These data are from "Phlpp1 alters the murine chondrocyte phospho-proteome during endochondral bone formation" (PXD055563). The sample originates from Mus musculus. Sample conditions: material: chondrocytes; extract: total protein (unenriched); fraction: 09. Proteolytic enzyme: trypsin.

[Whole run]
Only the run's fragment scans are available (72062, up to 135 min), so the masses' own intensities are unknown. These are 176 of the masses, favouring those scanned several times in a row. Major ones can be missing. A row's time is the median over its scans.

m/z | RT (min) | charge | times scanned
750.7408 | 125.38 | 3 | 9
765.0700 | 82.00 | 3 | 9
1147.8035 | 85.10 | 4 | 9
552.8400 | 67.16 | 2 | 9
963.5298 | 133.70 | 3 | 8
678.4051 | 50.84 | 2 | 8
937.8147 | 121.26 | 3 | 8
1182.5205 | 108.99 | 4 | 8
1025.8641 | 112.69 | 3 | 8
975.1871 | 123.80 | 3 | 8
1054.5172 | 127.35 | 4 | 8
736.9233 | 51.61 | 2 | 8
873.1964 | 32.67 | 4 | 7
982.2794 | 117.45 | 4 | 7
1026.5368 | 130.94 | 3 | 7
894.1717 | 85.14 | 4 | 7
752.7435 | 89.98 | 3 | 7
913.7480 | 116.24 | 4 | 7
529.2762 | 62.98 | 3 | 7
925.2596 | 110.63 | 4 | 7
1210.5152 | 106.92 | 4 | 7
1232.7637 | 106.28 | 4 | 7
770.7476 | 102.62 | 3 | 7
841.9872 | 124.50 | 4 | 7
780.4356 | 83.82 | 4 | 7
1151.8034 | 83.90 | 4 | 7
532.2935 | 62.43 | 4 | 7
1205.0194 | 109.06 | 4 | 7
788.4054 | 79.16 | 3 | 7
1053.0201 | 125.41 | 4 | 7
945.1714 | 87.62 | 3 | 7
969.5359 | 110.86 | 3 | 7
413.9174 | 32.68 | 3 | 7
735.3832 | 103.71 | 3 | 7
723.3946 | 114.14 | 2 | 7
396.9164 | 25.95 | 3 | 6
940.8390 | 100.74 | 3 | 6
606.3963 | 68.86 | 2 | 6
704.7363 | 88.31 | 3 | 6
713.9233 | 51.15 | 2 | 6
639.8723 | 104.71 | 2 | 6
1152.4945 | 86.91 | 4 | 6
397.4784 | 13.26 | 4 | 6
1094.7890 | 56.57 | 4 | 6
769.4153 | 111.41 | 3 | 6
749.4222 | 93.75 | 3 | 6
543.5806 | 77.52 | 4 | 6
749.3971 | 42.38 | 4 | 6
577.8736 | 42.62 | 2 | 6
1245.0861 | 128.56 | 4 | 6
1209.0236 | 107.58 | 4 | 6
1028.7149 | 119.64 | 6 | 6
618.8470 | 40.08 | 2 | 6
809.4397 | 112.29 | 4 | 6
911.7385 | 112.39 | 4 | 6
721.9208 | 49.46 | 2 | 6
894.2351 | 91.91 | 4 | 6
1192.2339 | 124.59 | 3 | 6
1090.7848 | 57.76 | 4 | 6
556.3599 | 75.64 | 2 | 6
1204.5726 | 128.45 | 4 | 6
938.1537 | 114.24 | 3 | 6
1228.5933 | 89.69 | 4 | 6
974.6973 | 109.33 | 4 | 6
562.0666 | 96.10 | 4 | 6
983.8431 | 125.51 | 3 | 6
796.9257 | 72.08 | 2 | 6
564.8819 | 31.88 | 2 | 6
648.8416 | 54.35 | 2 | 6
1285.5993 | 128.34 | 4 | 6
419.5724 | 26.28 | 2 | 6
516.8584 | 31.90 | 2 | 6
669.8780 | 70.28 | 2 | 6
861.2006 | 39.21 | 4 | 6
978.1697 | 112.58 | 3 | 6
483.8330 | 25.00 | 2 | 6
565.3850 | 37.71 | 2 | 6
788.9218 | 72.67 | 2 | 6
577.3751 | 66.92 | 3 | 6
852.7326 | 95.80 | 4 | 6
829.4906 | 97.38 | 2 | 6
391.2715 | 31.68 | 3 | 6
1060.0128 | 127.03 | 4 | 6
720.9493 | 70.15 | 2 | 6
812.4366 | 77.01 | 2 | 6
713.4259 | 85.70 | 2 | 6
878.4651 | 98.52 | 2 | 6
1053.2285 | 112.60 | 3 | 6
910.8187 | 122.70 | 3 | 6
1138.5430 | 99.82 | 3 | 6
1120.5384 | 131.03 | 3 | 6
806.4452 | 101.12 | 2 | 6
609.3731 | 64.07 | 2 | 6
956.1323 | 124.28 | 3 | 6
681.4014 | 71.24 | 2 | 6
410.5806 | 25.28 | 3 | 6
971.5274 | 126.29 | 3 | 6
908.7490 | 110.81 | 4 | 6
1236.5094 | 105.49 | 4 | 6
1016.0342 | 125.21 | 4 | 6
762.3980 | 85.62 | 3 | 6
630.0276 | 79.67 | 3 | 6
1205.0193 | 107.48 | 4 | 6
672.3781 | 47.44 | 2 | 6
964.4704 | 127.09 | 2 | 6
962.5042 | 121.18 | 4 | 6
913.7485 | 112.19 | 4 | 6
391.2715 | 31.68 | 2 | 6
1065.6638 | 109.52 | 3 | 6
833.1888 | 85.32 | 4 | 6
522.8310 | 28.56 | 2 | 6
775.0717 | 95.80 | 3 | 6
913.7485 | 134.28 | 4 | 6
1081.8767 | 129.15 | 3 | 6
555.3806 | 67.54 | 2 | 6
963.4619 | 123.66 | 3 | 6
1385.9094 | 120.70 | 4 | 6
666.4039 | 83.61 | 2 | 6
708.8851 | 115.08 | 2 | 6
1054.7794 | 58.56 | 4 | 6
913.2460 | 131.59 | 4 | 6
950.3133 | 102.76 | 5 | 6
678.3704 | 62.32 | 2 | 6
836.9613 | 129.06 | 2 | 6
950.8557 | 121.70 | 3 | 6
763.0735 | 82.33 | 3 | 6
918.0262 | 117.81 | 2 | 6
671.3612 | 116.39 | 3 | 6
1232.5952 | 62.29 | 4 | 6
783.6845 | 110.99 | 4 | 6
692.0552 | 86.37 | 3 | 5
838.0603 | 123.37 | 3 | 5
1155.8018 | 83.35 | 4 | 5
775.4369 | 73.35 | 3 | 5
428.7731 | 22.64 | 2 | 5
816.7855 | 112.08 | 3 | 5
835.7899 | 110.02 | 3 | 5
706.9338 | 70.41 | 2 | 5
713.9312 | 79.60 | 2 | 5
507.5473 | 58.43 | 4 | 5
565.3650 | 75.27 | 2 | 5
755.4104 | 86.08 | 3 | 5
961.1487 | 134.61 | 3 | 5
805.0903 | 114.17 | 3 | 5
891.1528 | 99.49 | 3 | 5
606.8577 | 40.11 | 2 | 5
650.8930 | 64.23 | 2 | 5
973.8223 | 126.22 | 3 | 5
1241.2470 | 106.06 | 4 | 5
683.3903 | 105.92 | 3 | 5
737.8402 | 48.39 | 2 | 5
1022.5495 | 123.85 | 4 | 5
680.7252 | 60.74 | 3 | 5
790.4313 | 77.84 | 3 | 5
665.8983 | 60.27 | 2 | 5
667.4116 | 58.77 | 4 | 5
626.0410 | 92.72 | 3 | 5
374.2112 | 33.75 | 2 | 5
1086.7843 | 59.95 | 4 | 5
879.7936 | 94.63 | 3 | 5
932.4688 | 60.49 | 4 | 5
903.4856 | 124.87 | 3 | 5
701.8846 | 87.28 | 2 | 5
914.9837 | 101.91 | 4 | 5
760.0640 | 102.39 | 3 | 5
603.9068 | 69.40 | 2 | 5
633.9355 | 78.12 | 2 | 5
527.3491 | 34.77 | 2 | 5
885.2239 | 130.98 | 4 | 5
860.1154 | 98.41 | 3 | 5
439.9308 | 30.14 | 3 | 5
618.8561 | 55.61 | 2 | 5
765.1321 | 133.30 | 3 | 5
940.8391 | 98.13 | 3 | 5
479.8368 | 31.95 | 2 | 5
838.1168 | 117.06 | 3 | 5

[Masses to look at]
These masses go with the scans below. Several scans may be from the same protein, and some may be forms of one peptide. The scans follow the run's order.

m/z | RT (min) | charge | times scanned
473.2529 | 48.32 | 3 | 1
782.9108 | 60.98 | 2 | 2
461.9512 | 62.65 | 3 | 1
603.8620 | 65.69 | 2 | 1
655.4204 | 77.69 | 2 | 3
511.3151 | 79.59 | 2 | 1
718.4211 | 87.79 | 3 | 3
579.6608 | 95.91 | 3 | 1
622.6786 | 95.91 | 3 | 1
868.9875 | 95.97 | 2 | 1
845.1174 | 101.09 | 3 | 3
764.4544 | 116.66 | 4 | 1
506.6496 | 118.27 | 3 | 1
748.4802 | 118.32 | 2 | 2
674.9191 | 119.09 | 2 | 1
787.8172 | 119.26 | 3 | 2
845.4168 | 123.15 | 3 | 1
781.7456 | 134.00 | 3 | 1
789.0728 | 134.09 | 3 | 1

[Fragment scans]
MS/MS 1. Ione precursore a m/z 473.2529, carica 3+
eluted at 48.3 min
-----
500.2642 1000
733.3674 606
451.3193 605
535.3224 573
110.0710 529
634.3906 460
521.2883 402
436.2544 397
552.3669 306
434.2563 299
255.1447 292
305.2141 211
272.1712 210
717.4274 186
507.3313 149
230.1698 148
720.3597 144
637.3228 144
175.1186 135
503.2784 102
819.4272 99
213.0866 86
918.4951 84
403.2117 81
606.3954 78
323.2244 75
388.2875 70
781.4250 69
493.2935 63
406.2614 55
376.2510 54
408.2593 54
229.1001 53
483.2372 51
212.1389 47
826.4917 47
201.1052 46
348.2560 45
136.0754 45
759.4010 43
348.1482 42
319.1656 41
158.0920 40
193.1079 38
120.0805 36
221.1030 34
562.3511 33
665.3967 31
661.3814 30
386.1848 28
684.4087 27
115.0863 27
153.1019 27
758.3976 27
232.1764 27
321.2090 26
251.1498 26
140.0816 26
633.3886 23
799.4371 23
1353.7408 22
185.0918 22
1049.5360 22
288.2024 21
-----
Fragment matches: 175.1186 y1 +R | 272.1712 y2 +P | 403.2117 y3 +M | 500.2642 y4 +P | 637.3228 y5 +H | 319.1656 y5 2+ | 436.2544 b1 +[TMTpro]-M | 535.3224 b2 +V | 634.3906 b3 +V | 781.4250 b4 +M[Oxidation] | 158.0920 y1-NH3 | 255.1447 y2-NH3 | 386.1848 y3-NH3 | 483.2372 y4-NH3 | 720.3597 y6-CH4SO | 819.4272 y7-CH4SO | 918.4951 y8-CH4SO | 717.4274 b4-CH4SO | 408.2593 a1 | 507.3313 a2 | 606.3954 a3 | 201.1052 internal-PM-CO | 229.1001 internal-PM | 110.0710 H immonium | 305.2141 intact tag
Top candidate: [TMTpro]-MVVM[Oxidation]HPMPR, 0.99

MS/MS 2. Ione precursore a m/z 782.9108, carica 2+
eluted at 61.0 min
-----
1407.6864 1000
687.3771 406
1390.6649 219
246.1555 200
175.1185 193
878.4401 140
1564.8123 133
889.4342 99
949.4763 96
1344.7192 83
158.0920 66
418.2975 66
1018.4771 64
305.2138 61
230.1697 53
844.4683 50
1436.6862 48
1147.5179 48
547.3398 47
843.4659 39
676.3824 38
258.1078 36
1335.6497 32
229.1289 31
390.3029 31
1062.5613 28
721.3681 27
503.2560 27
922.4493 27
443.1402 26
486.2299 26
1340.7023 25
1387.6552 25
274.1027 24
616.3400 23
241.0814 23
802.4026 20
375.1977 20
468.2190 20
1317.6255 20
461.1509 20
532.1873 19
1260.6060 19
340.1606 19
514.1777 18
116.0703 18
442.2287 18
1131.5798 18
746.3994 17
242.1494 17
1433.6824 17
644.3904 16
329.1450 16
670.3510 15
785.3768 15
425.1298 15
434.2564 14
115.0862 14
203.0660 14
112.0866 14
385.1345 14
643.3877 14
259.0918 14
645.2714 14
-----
Fragment matches: 175.1185 y1 +R | 246.1555 y2 +A | 375.1977 y3 +E | 503.2560 y4 +Q | 616.3400 y5 +L | 687.3771 y6 +A | 802.4026 y7 +D | 889.4342 y8 +S | 1018.4771 y9 +E | 1147.5179 y10 +E | 418.2975 b1 +[TMTpro]-L | 547.3398 b2 +E | 676.3824 b3 +E | 878.4401 b5 +SD | 949.4763 b6 +A | 1062.5613 b7 +L | 158.0920 y1-NH3 | 229.1289 y2-NH3 | 486.2299 y4-NH3 | 670.3510 y6-NH3 | 785.3768 y7-NH3 | 390.3029 a1 | 1564.8123 parent | 203.0660 internal-SD | 241.0814 internal-EE-H2O | 242.1494 internal-LQ | 258.1078 internal-QE | 259.0918 internal-EE | 274.1027 internal-SDA | 329.1450 internal-QEA | 442.2287 internal-ALQE | 461.1509 internal-EESD | 112.0866 R-NH3 immonium | 305.2138 intact tag
Top candidate: [TMTpro]-LEESDALQEAR, 0.99

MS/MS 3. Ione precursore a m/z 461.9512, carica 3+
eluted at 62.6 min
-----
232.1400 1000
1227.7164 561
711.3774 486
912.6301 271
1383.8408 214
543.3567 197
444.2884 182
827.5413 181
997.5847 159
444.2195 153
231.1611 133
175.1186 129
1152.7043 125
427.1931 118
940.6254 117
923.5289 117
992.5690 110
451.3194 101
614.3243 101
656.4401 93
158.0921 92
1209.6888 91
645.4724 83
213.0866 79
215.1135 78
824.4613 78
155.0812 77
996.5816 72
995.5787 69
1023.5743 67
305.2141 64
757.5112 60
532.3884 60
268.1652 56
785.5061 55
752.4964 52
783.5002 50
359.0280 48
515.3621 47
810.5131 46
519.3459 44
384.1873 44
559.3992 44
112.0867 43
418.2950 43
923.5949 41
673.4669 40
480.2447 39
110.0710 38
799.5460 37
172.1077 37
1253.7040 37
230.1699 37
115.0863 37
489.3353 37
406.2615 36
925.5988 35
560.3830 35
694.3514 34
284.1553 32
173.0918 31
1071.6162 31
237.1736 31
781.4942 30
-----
Fragment matches: 175.1186 y1 +R | 232.1400 y2 +G | 444.2195 y4 +PD | 614.3243 y6 +GL | 711.3774 y7 +P | 824.4613 y8 +I | 923.5289 y9 +V | 231.1611 b1 2+ +[TMTpro]-R | 560.3830 b2 +V | 673.4669 b3 +I | 827.5413 b5 +PG | 940.6254 b6 +L | 519.3459 b7 2+ +P | 1152.7043 b8 +D | 158.0921 y1-NH3 | 215.1135 y2-NH3 | 427.1931 y4-NH3 | 694.3514 y7-NH3 | 543.3567 b2-NH3 | 656.4401 b3-NH3 | 810.5131 b5-NH3 | 923.5949 b6-NH3 | 532.3884 a2 | 645.4724 a3 | 799.5460 a5 | 912.6301 a6 | 1383.8408 parent | 155.0812 internal-PG | 213.0866 internal-PD | 268.1652 internal-IPG | 480.2447 internal-PGLPD | 112.0867 R-NH3 immonium | 305.2141 intact tag
Top candidate: [TMTpro]-RVIPGLPDGR, 0.99

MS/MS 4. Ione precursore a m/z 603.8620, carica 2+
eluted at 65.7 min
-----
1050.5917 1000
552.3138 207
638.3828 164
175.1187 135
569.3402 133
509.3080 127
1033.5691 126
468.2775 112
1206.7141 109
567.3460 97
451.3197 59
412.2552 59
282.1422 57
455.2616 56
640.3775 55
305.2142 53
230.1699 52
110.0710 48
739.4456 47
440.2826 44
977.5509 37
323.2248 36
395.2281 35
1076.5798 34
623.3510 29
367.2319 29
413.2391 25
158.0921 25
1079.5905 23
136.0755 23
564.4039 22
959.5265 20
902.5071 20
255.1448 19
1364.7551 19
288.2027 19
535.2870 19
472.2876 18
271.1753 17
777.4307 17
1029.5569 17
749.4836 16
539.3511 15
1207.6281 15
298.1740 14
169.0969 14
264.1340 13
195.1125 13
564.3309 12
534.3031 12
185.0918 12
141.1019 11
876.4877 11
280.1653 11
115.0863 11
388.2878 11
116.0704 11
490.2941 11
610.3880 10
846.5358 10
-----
Fragment matches: 175.1187 y1 +R | 288.2027 y2 +L | 472.2876 y4 +PS | 569.3402 y5 +P | 640.3775 y6 +A | 739.4456 y7 +V | 468.2775 b1 +[TMTpro]-Y | 567.3460 b2 +V | 638.3828 b3 +A | 158.0921 y1-NH3 | 271.1753 y2-NH3 | 455.2616 y4-NH3 | 552.3138 y5-NH3 | 623.3510 y6-NH3 | 440.2826 a1 | 539.3511 a2 | 610.3880 a3 | 1206.7141 parent | 264.1340 internal-PPS-H2O | 280.1653 internal-PSL-H2O | 282.1422 internal-PPS | 298.1740 internal-PSL | 395.2281 internal-PPSL | 136.0755 Y immonium | 305.2142 intact tag
Top candidate: [TMTpro]-YVAPPSLR, 0.99

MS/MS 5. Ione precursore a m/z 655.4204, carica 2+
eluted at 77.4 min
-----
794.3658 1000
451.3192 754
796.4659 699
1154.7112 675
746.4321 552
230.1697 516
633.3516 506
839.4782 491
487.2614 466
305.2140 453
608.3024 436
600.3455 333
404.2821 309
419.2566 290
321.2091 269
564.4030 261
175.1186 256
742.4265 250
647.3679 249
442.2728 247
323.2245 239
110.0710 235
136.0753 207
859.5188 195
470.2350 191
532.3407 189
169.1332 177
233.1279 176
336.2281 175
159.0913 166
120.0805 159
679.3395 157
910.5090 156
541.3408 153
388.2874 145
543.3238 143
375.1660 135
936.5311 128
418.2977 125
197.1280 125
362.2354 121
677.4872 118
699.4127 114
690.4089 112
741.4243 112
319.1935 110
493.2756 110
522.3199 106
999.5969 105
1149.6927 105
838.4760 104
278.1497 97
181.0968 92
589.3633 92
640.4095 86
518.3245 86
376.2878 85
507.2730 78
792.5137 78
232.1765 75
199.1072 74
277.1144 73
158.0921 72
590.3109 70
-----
Fragment matches: 451.3192 y1 +K[TMTpro] | 564.4030 y2 +L | 677.4872 y3 +I | 792.5137 y4 +D | 362.2354 b1 +[TMTpro]-G | 419.2566 b2 +G | 518.3245 b3 +V | 633.3516 b4 +D | 746.4321 b5 +I | 859.5188 b6 +L | 305.2140 intact tag
Top candidate: [TMTpro]-GGVDILK[TMTpro], 0.99

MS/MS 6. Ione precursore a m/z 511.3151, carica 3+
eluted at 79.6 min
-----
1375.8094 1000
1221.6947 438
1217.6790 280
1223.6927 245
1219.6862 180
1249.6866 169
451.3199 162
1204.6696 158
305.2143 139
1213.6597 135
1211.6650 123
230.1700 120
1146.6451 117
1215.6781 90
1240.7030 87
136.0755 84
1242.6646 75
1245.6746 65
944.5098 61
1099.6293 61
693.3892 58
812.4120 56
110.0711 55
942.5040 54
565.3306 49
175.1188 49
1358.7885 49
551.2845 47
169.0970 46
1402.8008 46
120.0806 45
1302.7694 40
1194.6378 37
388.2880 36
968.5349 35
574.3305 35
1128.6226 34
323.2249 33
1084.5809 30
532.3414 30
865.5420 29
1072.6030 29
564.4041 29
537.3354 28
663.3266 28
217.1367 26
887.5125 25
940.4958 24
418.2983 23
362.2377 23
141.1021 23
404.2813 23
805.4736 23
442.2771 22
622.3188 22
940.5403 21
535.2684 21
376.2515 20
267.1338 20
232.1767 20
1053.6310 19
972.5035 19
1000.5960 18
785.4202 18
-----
Fragment matches: 451.3199 y1 +K[TMTpro] | 564.4041 y2 +L | 887.5125 y5 +ATE[Cation:Na] | 1000.5960 y6 +I | 362.2377 b1 +[TMTpro]-G | 532.3414 b3 +AV | 968.5349 b7 | 940.5403 a7 | 305.2143 intact tag
Top candidate: [TMTpro]-GAVIATELK[TMTpro] plus a sodium ion in place of a proton (+21.982 Da), site not determined, 0.40

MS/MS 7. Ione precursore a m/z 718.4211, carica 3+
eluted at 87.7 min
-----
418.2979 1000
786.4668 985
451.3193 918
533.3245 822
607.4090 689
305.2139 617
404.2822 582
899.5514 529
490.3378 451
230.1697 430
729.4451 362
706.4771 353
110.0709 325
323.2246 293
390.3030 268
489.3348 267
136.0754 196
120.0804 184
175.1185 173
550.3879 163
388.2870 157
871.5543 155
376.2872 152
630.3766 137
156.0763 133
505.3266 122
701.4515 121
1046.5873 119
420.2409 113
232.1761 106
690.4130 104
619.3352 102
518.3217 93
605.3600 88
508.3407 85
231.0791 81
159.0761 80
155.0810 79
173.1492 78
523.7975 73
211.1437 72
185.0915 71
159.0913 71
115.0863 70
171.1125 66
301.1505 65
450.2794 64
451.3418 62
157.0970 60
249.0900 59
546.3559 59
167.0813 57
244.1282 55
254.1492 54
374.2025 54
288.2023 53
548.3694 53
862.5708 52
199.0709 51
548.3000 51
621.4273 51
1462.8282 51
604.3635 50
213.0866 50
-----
Fragment matches: 451.3193 y1 +K[TMTpro] | 550.3879 y2 +V | 607.4090 y3 +G | 706.4771 y4 +V | 862.5708 y6 +GV | 404.2822 b1 +[TMTpro]-V | 533.3245 b2 +E | 630.3766 b3 +P | 729.4451 b4 +V | 786.4668 b5 +G | 899.5514 b6 +L | 1046.5873 b7 +M[Oxidation] | 376.2872 a1 | 505.3266 a2 | 701.4515 a4 | 871.5543 a6 | 157.0970 internal-VG | 159.0761 internal-TG | 171.1125 internal-GL | 231.0791 internal-M[Oxidation]T-H2O | 244.1282 internal-SGV | 249.0900 internal-M[Oxidation]T | 254.1492 internal-PVG | 301.1505 internal-GSGV | 305.2139 intact tag
Top candidate: [TMTpro]-VEPVGLM[Oxidation]TGSGVVGVK[TMTpro], 0.99

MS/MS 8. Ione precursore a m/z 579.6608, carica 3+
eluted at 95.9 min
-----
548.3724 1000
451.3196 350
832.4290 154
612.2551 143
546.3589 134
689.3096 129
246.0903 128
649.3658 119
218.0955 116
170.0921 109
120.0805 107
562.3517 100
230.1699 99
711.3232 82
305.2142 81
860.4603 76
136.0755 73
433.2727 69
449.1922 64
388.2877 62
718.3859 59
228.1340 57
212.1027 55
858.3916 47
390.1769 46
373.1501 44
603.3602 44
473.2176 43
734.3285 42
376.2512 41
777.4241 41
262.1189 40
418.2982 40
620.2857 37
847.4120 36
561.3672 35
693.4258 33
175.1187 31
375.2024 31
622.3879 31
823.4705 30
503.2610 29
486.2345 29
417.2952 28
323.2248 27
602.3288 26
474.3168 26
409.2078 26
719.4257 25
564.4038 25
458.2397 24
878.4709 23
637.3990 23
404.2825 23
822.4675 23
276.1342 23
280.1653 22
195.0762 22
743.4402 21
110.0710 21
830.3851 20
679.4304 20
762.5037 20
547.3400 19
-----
Fragment matches: 451.3196 y1 +K[TMTpro] | 548.3724 y2 +P | 762.5037 y4 +TL | 246.0903 b2 +NM | 473.2176 b4 +VQ | 620.2857 b5 +F | 734.3285 b6 +N | 847.4120 b7 +L | 830.3851 b7-NH3 | 218.0955 a2 | 228.1340 internal-VQ | 262.1189 internal-FN | 276.1342 internal-QF | 375.2024 internal-VQF | 390.1769 internal-QFN | 503.2610 internal-QFNL | 120.0805 F immonium | 305.2142 intact tag
Top candidate: NMVQFNLQTLPK[TMTpro], 0.99

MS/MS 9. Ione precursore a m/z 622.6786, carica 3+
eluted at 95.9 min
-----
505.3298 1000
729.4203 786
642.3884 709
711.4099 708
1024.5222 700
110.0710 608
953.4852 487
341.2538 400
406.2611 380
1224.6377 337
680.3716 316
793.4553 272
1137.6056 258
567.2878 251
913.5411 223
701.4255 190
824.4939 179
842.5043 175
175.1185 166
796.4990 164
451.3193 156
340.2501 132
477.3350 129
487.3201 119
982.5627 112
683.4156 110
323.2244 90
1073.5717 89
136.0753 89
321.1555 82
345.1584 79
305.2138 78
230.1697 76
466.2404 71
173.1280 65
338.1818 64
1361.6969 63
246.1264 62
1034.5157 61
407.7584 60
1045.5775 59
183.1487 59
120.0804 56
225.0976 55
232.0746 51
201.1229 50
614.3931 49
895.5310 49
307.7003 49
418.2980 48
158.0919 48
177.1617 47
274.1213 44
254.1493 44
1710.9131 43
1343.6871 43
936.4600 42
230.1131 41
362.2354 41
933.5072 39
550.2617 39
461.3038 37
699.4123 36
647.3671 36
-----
Fragment matches: 175.1185 y1 +R | 338.1818 y2 +Y | 466.2404 y3 +Q | 567.2878 y4 +T | 680.3716 y5 +L | 793.4553 y6 +L | 953.4852 y7 +C[Carbamidomethyl] | 1024.5222 y8 +A | 1137.6056 y9 +L | 1224.6377 y10 +S | 1361.6969 y11 +H | 406.2611 b1 +[TMTpro]-T | 505.3298 b2 +V | 642.3884 b3 +H | 729.4203 b4 +S | 842.5043 b5 +L | 913.5411 b6 +A | 1073.5717 b7 +C[Carbamidomethyl] | 158.0919 y1-NH3 | 321.1555 y2-NH3 | 550.2617 y4-NH3 | 936.4600 y7-NH3 | 1343.6871 y11-H2O | 487.3201 b2-H2O | 711.4099 b4-H2O | 824.4939 b5-H2O | 895.5310 b6-H2O | 477.3350 a2 | 614.3931 a3 | 701.4255 a4 | 1045.5775 a7 | 933.5072 parent 2+ | 173.1280 internal-SL-CO | 201.1229 internal-SL | 225.0976 internal-HS | 230.1131 internal-TQ | 232.0746 internal-AC[Carbamidomethyl] | 246.1264 internal-C[Carbamidomethyl]L-CO | 274.1213 internal-C[Carbamidomethyl]L | 345.1584 internal-LAC[Carbamidomethyl] | 110.0710 H immonium | 136.0753 Y immonium | 305.2138 intact tag
Top candidate: [TMTpro]-TVHSLAC[Carbamidomethyl]LLTQYR, 0.99

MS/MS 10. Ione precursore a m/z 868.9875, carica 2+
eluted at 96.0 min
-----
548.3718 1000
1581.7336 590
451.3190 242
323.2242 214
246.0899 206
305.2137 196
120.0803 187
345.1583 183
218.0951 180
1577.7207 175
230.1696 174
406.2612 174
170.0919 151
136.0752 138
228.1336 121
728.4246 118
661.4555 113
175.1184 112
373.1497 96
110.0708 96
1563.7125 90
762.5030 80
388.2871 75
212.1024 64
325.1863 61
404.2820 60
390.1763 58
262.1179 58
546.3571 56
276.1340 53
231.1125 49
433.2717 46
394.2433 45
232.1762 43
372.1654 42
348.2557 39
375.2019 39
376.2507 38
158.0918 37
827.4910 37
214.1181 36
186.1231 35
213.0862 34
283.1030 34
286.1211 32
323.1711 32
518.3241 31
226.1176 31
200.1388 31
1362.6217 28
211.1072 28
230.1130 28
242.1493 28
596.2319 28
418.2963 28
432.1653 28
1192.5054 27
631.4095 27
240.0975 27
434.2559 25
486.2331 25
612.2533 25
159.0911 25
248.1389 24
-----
The same neutral mass as scan 8, at another charge and at about the same time. Shared peaks include scan 8's b2, y1, y2 and y4.
Fragment matches: 451.3190 y1 +K[TMTpro] | 548.3718 y2 +P | 661.4555 y3 +L | 762.5030 y4 +T | 246.0899 b2 +NM | 345.1583 b3 +V | 218.0951 a2 | 375.2019 internal-VQF | 390.1763 internal-QFN | 120.0803 F immonium | 305.2137 intact tag
Top candidate: NMVQFNLQTLPK[TMTpro], 0.99

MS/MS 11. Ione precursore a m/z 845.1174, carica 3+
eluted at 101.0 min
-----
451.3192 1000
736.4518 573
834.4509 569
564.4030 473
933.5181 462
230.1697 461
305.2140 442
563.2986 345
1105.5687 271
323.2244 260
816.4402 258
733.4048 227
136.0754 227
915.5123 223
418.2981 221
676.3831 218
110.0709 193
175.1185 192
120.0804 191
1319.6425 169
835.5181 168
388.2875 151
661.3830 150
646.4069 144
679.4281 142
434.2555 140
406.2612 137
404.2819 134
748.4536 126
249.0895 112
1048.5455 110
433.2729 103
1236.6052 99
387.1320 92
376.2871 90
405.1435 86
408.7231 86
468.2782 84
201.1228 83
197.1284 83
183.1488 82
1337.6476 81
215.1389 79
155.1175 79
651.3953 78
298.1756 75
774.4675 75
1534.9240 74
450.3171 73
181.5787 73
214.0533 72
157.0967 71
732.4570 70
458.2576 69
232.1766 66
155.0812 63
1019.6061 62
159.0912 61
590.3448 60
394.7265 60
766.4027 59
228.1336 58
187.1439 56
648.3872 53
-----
Fragment matches: 451.3192 y1 +K[TMTpro] | 564.4030 y2 +L | 679.4281 y3 +D | 736.4518 y4 +G | 835.5181 y5 +V | 434.2555 b1 +[TMTpro]-E | 563.2986 b2 +E | 676.3831 b3 +L | 733.4048 b4 +G | 834.4509 b5 +T | 933.5181 b6 +V | 1048.5455 b7 +N[Deamidated] | 1105.5687 b8 +G | 1236.6052 b9 +M | 1337.6476 b10 +T | 1019.6061 y7-CH4SO | 816.4402 b5-H2O | 915.5123 b6-H2O | 1319.6425 b10-H2O | 406.2612 a1 | 648.3872 a3 | 157.0967 internal-VG | 187.1439 internal-TI-CO | 197.1284 internal-TI-H2O | 201.1228 internal-TV | 215.1389 internal-TI | 249.0895 internal-TM[Oxidation] | 405.1435 internal-N[Deamidated]GMT | 305.2140 intact tag
Top candidate: [TMTpro]-EELGTVN[Deamidated]GMTITM[Oxidation]VGDLK[TMTpro], 0.99

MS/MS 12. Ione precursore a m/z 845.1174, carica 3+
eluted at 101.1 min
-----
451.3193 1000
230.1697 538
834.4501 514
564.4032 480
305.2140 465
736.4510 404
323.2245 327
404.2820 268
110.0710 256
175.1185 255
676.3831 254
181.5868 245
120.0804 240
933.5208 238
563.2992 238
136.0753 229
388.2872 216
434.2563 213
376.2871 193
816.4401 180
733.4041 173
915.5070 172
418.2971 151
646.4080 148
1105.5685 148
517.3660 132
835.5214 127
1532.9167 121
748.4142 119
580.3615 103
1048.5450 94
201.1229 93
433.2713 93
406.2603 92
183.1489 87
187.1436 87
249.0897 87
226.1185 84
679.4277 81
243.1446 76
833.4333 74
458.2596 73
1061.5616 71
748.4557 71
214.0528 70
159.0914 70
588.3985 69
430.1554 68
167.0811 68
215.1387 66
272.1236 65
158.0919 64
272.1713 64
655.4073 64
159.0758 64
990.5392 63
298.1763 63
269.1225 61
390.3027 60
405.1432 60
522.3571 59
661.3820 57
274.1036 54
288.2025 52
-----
Same precursor as scan 11 and at about the same time. A modification may sit on another residue here, which would move the fragments between the two sites. Recurring here: scan 11's b6, b7, b8, y1, y2, y3, y4 and y5.
Fragment matches: 451.3193 y1 +K[TMTpro] | 564.4032 y2 +L | 679.4277 y3 +D | 736.4510 y4 +G | 835.5214 y5 +V | 434.2563 b1 +[TMTpro]-E | 563.2992 b2 +E | 676.3831 b3 +L | 733.4041 b4 +G | 834.4501 b5 +T | 933.5208 b6 +V | 1048.5450 b7 +N[Deamidated] | 1105.5685 b8 +G | 816.4401 b5-H2O | 915.5070 b6-H2O | 406.2603 a1 | 159.0758 internal-GT | 187.1436 internal-TI-CO | 201.1229 internal-TV | 215.1387 internal-TI | 249.0897 internal-M[Oxidation]T | 272.1236 internal-VN[Deamidated]G | 305.2140 intact tag
Top candidate: [TMTpro]-EELGTVN[Deamidated]GM[Oxidation]TITMVGDLK[TMTpro], 0.90

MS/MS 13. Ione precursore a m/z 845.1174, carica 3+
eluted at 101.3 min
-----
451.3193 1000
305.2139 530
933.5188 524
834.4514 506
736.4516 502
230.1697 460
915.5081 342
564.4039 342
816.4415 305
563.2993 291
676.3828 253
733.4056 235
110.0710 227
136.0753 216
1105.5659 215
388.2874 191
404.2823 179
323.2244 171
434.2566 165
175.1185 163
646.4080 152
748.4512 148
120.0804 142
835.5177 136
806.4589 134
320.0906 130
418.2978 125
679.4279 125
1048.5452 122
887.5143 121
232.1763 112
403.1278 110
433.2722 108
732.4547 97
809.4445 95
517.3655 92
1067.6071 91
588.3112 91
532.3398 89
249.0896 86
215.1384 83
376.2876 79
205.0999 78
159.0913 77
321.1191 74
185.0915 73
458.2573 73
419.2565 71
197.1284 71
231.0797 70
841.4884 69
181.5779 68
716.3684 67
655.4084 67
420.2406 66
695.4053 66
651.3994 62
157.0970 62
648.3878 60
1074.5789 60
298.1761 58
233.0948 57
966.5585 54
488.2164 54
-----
Same precursor as scan 11 and at about the same time. A modification may sit on another residue here, which would move the fragments between the two sites. The peaks in common include that scan's b6, b7, b8, y1, y2, y3, y4 and y5.
Fragment matches: 451.3193 y1 +K[TMTpro] | 564.4039 y2 +L | 679.4279 y3 +D | 736.4516 y4 +G | 835.5177 y5 +V | 966.5585 y6 +M | 1067.6071 y7 +T | 434.2566 b1 +[TMTpro]-E | 563.2993 b2 +E | 676.3828 b3 +L | 733.4056 b4 +G | 834.4514 b5 +T | 933.5188 b6 +V | 1048.5452 b7 +N[Deamidated] | 1105.5659 b8 +G | 816.4415 b5-H2O | 915.5081 b6-H2O | 648.3878 a3 | 806.4589 a5 | 157.0970 internal-VG | 197.1284 internal-TI-H2O | 205.0999 internal-TM-CO | 215.1384 internal-TI | 231.0797 internal-M[Oxidation]T-H2O | 233.0948 internal-TM | 249.0896 internal-M[Oxidation]T | 320.0906 internal-N[Deamidated]GM[Oxidation] | 305.2139 intact tag
Top candidate: [TMTpro]-EELGTVN[Deamidated]GM[Oxidation]TITMVGDLK[TMTpro], 0.90

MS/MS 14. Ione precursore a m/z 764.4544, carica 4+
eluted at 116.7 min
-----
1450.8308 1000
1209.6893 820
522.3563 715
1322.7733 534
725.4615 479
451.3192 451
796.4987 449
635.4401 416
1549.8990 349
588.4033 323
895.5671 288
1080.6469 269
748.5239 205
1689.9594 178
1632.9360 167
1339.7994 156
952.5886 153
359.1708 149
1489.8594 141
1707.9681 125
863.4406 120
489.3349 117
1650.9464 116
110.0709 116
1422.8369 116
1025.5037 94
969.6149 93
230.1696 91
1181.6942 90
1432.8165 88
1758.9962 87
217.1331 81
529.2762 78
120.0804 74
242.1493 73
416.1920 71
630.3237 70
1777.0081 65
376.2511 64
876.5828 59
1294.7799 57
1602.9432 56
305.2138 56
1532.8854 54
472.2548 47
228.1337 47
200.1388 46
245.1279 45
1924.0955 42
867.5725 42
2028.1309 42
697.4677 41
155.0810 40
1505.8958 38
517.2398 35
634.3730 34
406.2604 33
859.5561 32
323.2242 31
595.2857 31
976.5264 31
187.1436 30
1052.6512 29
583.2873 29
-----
Fragment matches: 451.3192 y1 +K[TMTpro] | 522.3563 y2 +A | 635.4401 y3 +I | 748.5239 y4 +L | 876.5828 y5 +Q | 1505.8958 y11 | 376.2511 b1 +[TMTpro]-A | 489.3349 b2 +I | 588.4033 b3 +V | 725.4615 b4 +H | 796.4987 b5 +A | 895.5671 b6 +V | 952.5886 b7 +G | 1080.6469 b8 +Q | 1209.6893 b9 +E | 1322.7733 b10 +L | 1450.8308 b11 +Q | 1549.8990 b12 +V | 1650.9464 b13 +T | 1707.9681 b14 +G | 859.5561 y5-NH3 | 1432.8165 b11-H2O | 1532.8854 b12-NH3 | 1632.9360 b13-H2O | 1689.9594 b14-H2O | 697.4677 a4 | 867.5725 a6 | 1052.6512 a8 | 1181.6942 a9 | 1294.7799 a10 | 1422.8369 a11 | 155.0810 internal-GP | 200.1388 internal-QV-CO | 217.1331 internal-PF-CO | 228.1337 internal-QV | 242.1493 internal-LQ | 245.1279 internal-PF | 359.1708 internal-PFN | 416.1920 internal-GPFN | 472.2548 internal-PFNL | 110.0709 H immonium | 120.0804 F immonium | 305.2138 intact tag
Top candidate: [TMTpro]-AIVHAVGQELQVTGPFNLQLIAK[TMTpro], 0.99

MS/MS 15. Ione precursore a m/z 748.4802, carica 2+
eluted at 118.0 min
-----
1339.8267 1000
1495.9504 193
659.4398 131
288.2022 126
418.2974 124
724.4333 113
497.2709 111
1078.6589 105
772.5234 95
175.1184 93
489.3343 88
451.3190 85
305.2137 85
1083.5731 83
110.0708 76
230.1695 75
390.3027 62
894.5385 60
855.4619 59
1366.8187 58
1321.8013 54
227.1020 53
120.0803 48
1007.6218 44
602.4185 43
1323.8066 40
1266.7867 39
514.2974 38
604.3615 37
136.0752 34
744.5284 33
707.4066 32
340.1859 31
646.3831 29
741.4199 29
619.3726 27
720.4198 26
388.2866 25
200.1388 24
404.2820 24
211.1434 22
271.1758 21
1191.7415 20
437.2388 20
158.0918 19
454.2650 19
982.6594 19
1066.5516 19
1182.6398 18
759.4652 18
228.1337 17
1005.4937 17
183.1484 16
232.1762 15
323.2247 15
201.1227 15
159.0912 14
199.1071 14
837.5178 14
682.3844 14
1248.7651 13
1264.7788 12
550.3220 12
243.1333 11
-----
Fragment matches: 175.1184 y1 +R | 288.2022 y2 +L | 514.2974 y4 +PE | 724.4333 y6 +PL | 837.5178 y7 +I | 894.5385 y8 +G | 1007.6218 y9 +L | 1078.6589 y10 +A | 418.2974 b1 +[TMTpro]-L | 489.3343 b2 +A | 602.4185 b3 +L | 659.4398 b4 +G | 772.5234 b5 +I | 982.6594 b7 +PL | 158.0918 y1-NH3 | 271.1758 y2-NH3 | 497.2709 y4-NH3 | 707.4066 y6-NH3 | 390.3027 a1 | 744.5284 a5 | 1495.9504 parent | 340.1859 internal-LPE | 437.2388 internal-PLPE | 550.3220 internal-PLPEL | 305.2137 intact tag
Top candidate: [TMTpro]-LALGIPLPELR, 0.85 or [TMTpro]-IALGLPIPEIR, 0.15
Mass alone cannot separate the I and L versions.

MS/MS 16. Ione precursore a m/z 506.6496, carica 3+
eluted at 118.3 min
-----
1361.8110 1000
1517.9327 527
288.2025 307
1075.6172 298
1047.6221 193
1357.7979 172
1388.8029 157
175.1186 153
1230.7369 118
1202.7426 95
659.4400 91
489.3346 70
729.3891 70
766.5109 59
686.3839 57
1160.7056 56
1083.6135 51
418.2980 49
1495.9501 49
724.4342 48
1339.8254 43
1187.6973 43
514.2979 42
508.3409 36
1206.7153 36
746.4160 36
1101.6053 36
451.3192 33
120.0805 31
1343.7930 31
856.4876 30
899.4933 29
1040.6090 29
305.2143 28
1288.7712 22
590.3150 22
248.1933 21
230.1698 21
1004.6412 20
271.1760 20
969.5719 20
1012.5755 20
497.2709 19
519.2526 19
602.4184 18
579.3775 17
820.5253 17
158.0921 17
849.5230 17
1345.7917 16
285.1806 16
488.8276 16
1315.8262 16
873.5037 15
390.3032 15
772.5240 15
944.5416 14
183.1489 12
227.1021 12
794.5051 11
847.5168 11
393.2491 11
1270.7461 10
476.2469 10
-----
Fragment matches: -
Top candidate: none found

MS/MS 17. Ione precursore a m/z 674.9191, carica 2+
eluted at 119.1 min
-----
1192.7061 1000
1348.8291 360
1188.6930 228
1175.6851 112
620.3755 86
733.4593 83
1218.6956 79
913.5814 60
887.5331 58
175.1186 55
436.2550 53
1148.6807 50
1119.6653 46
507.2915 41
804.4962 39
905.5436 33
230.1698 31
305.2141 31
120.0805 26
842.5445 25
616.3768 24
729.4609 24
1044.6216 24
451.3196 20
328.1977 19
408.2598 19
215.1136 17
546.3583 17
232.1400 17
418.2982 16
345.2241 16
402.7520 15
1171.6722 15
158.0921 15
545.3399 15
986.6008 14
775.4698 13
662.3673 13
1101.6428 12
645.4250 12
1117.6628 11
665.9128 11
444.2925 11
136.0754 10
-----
Fragment matches: 175.1186 y1 +R | 232.1400 y2 +G | 345.2241 y3 +L | 444.2925 y4 +V | 545.3399 y5 +T | 616.3768 y6 +A | 729.4609 y7 +L | 842.5445 y8 +L | 913.5814 y9 +A | 436.2550 b1 +[TMTpro]-M | 507.2915 b2 +A | 620.3755 b3 +L | 733.4593 b4 +L | 804.4962 b5 +A | 905.5436 b6 +T | 158.0921 y1-NH3 | 215.1136 y2-NH3 | 328.1977 y3-NH3 | 887.5331 b6-H2O | 986.6008 b7-H2O | 408.2598 a1 | 665.9128 parent-H2O 2+ | 1348.8291 parent | 305.2141 intact tag
Top candidate: [TMTpro]-MALLATVLGR, 0.99

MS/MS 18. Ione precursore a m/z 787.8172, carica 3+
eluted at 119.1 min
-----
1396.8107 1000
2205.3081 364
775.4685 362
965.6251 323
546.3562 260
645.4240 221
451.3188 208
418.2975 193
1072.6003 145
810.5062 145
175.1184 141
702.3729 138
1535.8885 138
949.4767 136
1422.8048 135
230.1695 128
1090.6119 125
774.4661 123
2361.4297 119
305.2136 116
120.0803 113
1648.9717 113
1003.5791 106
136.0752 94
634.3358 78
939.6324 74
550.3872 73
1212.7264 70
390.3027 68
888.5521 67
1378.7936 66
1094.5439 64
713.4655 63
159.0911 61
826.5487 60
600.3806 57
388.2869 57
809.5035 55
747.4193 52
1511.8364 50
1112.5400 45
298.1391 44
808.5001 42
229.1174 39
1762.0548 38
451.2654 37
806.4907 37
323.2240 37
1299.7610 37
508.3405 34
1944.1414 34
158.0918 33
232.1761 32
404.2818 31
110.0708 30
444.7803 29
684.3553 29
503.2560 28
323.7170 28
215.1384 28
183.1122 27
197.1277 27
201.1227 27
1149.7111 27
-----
Fragment matches: 175.1184 y1 +R | 600.3806 y5 | 713.4655 y6 +L | 826.5487 y7 +L | 939.6324 y8 +L | 1212.7264 y11 +GSE | 1299.7610 y12 +S | 1396.8107 y13 +P | 1511.8364 y14 +D | 1944.1414 y15 +K[TMTpro] | 418.2975 b1 +[TMTpro]-L | 965.6251 b3 +K[TMTpro]D | 1149.7111 b5 +PS | 1422.8048 b8 +GSE | 1535.8885 b9 +L | 1648.9717 b10 +L | 1762.0548 b11 +L | 158.0918 y1-NH3 | 1378.7936 y13-H2O | 747.4193 y14-H2O 2+ | 390.3027 a1 | 2361.4297 parent | 305.2136 intact tag
Top candidate: [TMTpro]-LK[TMTpro]DPSGSELLLAILQR, 0.99

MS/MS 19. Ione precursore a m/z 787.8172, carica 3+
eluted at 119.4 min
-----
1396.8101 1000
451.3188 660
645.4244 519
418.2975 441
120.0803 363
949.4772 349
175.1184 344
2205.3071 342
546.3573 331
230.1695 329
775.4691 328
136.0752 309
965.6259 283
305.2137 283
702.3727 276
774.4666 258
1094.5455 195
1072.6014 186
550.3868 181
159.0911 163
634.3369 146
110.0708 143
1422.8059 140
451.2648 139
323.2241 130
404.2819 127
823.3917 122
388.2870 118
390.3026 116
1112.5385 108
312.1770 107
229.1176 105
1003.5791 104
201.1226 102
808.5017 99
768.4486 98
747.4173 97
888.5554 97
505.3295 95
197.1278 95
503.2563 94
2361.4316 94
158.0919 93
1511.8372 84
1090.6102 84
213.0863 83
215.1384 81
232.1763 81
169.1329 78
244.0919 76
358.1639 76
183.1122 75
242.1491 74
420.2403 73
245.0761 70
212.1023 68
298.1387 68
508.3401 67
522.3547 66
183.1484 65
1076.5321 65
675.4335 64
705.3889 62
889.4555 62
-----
The same precursor as scan 18 and at about the same time. The peaks in common include scan 18's b1, b3, b8, y1, y13 and y14.
Fragment matches: 175.1184 y1 +R | 1396.8101 y13 | 1511.8372 y14 +D | 418.2975 b1 +[TMTpro]-L | 965.6259 b3 +K[TMTpro]D | 1422.8059 b8 | 768.4486 b9 2+ +L | 158.0919 y1-NH3 | 747.4173 y14-H2O 2+ | 390.3026 a1 | 2361.4316 parent | 305.2137 intact tag
Top candidate: [TMTpro]-LK[TMTpro]DPSGSELLLAILQR, 0.90

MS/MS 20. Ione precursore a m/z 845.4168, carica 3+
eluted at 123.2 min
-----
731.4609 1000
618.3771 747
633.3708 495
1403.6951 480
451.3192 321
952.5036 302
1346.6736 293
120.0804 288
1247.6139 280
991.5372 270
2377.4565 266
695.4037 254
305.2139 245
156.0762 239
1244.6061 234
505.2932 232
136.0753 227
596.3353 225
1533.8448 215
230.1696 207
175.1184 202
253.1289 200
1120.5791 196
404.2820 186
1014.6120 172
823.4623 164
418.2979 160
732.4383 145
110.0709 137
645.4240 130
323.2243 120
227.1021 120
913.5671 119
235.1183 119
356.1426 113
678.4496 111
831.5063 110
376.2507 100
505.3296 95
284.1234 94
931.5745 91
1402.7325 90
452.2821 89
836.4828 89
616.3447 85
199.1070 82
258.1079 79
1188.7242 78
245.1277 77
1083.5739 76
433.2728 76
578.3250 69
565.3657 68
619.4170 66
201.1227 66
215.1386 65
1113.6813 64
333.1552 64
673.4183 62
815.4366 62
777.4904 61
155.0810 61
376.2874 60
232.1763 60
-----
Fragment matches: 156.0762 y1 +H | 253.1289 y2 +P | 452.2821 b1 +[TMTpro]-F | 596.3353 b3 +GS | 695.4037 b4 +V | 823.4623 b5 +Q | 952.5036 b6 +E | 1244.6061 b8 +YE | 235.1183 y2-H2O | 578.3250 b3-H2O | 333.1552 internal-FGQ | 110.0709 H immonium | 120.0804 F immonium | 136.0753 Y immonium | 305.2139 intact tag
Top candidate: [TMTpro]-FGSVQEYEAC[Carbamidomethyl]FGQFILTPH, 0.90

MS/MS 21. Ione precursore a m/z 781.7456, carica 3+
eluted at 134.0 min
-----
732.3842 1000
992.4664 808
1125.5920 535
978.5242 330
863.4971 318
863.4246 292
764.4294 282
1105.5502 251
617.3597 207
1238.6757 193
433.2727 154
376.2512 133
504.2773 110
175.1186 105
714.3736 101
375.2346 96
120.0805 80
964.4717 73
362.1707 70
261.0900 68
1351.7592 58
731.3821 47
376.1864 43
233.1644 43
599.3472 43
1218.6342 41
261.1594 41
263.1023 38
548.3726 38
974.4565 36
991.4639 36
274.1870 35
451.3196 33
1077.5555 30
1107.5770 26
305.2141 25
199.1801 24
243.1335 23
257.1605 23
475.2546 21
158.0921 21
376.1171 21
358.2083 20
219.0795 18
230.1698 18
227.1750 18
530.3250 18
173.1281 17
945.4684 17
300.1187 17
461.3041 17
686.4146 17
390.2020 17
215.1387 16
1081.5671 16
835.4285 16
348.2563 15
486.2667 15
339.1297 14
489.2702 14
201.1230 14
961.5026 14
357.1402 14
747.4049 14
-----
Fragment matches: 175.1186 y1 +R | 274.1870 y2 +V | 375.2346 y3 +T | 504.2773 y4 +E | 764.4294 y6 +FL | 863.4971 y7 +V | 978.5242 y8 +D | 1125.5920 y9 +F | 1238.6757 y10 +L | 1351.7592 y11 +L | 376.2512 b1 +[TMTpro]-A | 433.2727 b2 +G | 530.3250 b3 +P | 617.3597 b4 +S | 732.3842 b5 +D | 863.4246 b6 +M | 992.4664 b7 +E | 1105.5502 b8 +L | 1218.6342 b9 +L | 158.0921 y1-NH3 | 257.1605 y2-NH3 | 358.2083 y3-NH3 | 486.2667 y4-H2O | 747.4049 y6-NH3 | 961.5026 y8-NH3 | 1107.5770 y9-H2O | 599.3472 b4-H2O | 714.3736 b5-H2O | 974.4565 b7-H2O | 348.2563 a1 | 835.4285 a6 | 964.4717 a7 | 1077.5555 a8 | 173.1281 internal-TV-CO | 199.1801 internal-LL-CO | 201.1230 internal-TV | 215.1387 internal-EL-CO | 227.1750 internal-LL | 233.1644 internal-LF-CO | 243.1335 internal-EL | 261.0900 internal-ME | 261.1594 internal-LF | 263.1023 internal-FD | 300.1187 internal-PSD | 357.1402 internal-GPSD | 362.1707 internal-FDV | 376.1171 internal-DME | 376.1864 internal-LFD | 390.2020 internal-FLE | 475.2546 internal-LFDV | 489.2702 internal-LLFD | 120.0805 F immonium | 305.2141 intact tag
Top candidate: [TMTpro]-AGPSDMELLFDVFLETVR, 0.99

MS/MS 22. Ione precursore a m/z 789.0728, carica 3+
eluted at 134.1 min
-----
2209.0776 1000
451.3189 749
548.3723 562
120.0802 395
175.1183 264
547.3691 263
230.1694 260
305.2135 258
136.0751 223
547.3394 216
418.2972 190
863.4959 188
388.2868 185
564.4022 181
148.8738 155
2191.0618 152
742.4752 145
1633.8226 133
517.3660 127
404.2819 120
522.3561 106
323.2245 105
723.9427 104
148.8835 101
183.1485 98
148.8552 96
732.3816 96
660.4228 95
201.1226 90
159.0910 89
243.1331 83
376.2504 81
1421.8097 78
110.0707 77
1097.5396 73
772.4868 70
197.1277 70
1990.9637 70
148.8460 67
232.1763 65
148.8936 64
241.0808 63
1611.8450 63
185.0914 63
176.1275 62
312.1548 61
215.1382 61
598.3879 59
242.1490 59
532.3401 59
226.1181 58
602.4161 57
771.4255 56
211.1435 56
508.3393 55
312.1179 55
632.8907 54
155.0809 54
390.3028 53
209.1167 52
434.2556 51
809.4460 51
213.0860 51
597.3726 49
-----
Fragment matches: 175.1183 y1 +R | 863.4959 y7 | 1633.8226 y13 | 376.2504 b1 +[TMTpro]-A | 732.3816 b5 | 1990.9637 b15 | 120.0802 F immonium | 305.2135 intact tag
Top candidate: [TMTpro]-AGPSDMELLFDVFLETVR with a sodium ion in place of a proton (+21.982 Da) (unlocalised), 0.25

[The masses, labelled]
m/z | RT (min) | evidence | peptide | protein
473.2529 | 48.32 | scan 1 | [TMTpro]-MVVM[Oxidation]HPMPR | Cad
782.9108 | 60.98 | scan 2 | [TMTpro]-LEESDALQEAR | Timm44
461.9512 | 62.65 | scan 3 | [TMTpro]-RVIPGLPDGR | Cad
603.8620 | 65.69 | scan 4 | [TMTpro]-YVAPPSLR | Cad
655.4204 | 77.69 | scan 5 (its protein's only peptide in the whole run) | [TMTpro]-GGVDILK[TMTpro] | Tshz1 (rests on one peptide)
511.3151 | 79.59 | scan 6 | [TMTpro]-GAVIATELK[TMTpro], carrying a sodium ion in place of a proton (+21.982 Da) at an undetermined site (only a guess) | Eif3d, if the peptide is right
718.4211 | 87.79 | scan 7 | [TMTpro]-VEPVGLM[Oxidation]TGSGVVGVK[TMTpro] | Cad
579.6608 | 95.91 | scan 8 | NMVQFNLQTLPK[TMTpro] | Eif3d
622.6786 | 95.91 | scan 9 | [TMTpro]-TVHSLAC[Carbamidomethyl]LLTQYR | Cad
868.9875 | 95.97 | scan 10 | NMVQFNLQTLPK[TMTpro] | Eif3d
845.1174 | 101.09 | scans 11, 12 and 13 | [TMTpro]-EELGTVN[Deamidated]GMTITM[Oxidation]VGDLK[TMTpro] | Cad
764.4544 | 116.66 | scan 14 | [TMTpro]-AIVHAVGQELQVTGPFNLQLIAK[TMTpro] | Cad
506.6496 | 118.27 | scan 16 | unknown | -
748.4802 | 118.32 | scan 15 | [TMTpro]-LALGIPLPELR | Cad (or a close relative)
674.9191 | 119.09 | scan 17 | [TMTpro]-MALLATVLGR | Cad
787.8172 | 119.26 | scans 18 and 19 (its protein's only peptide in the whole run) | [TMTpro]-LK[TMTpro]DPSGSELLLAILQR | Eef2kmt (rests on one peptide)
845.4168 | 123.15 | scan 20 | [TMTpro]-FGSVQEYEAC[Carbamidomethyl]FGQFILTPH | Cad
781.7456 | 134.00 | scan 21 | [TMTpro]-AGPSDMELLFDVFLETVR | Cad
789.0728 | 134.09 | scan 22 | [TMTpro]-AGPSDMELLFDVFLETVR with a sodium ion in place of a proton (+21.982 Da) (unlocalised) (only a guess) | Cad, if the peptide is right

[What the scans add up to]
- Scans 1, 3, 4, 7, 9, 11, 12, 13, 14, 15, 17, 20 and 21: 11 peptides of Multifunctional protein CAD (Cad, B2RQC6). These scans cover residues 341-358, 709-719, 1184-1206, 1247-1262, 1839-1848, 2065-2082, 2086-2098, 2103-2110, 2152-2170, 2179-2187 and 2215-2224 of its 2225 residues. 1 of the peptides could also come from a close relative. Scan 22 may belong here too.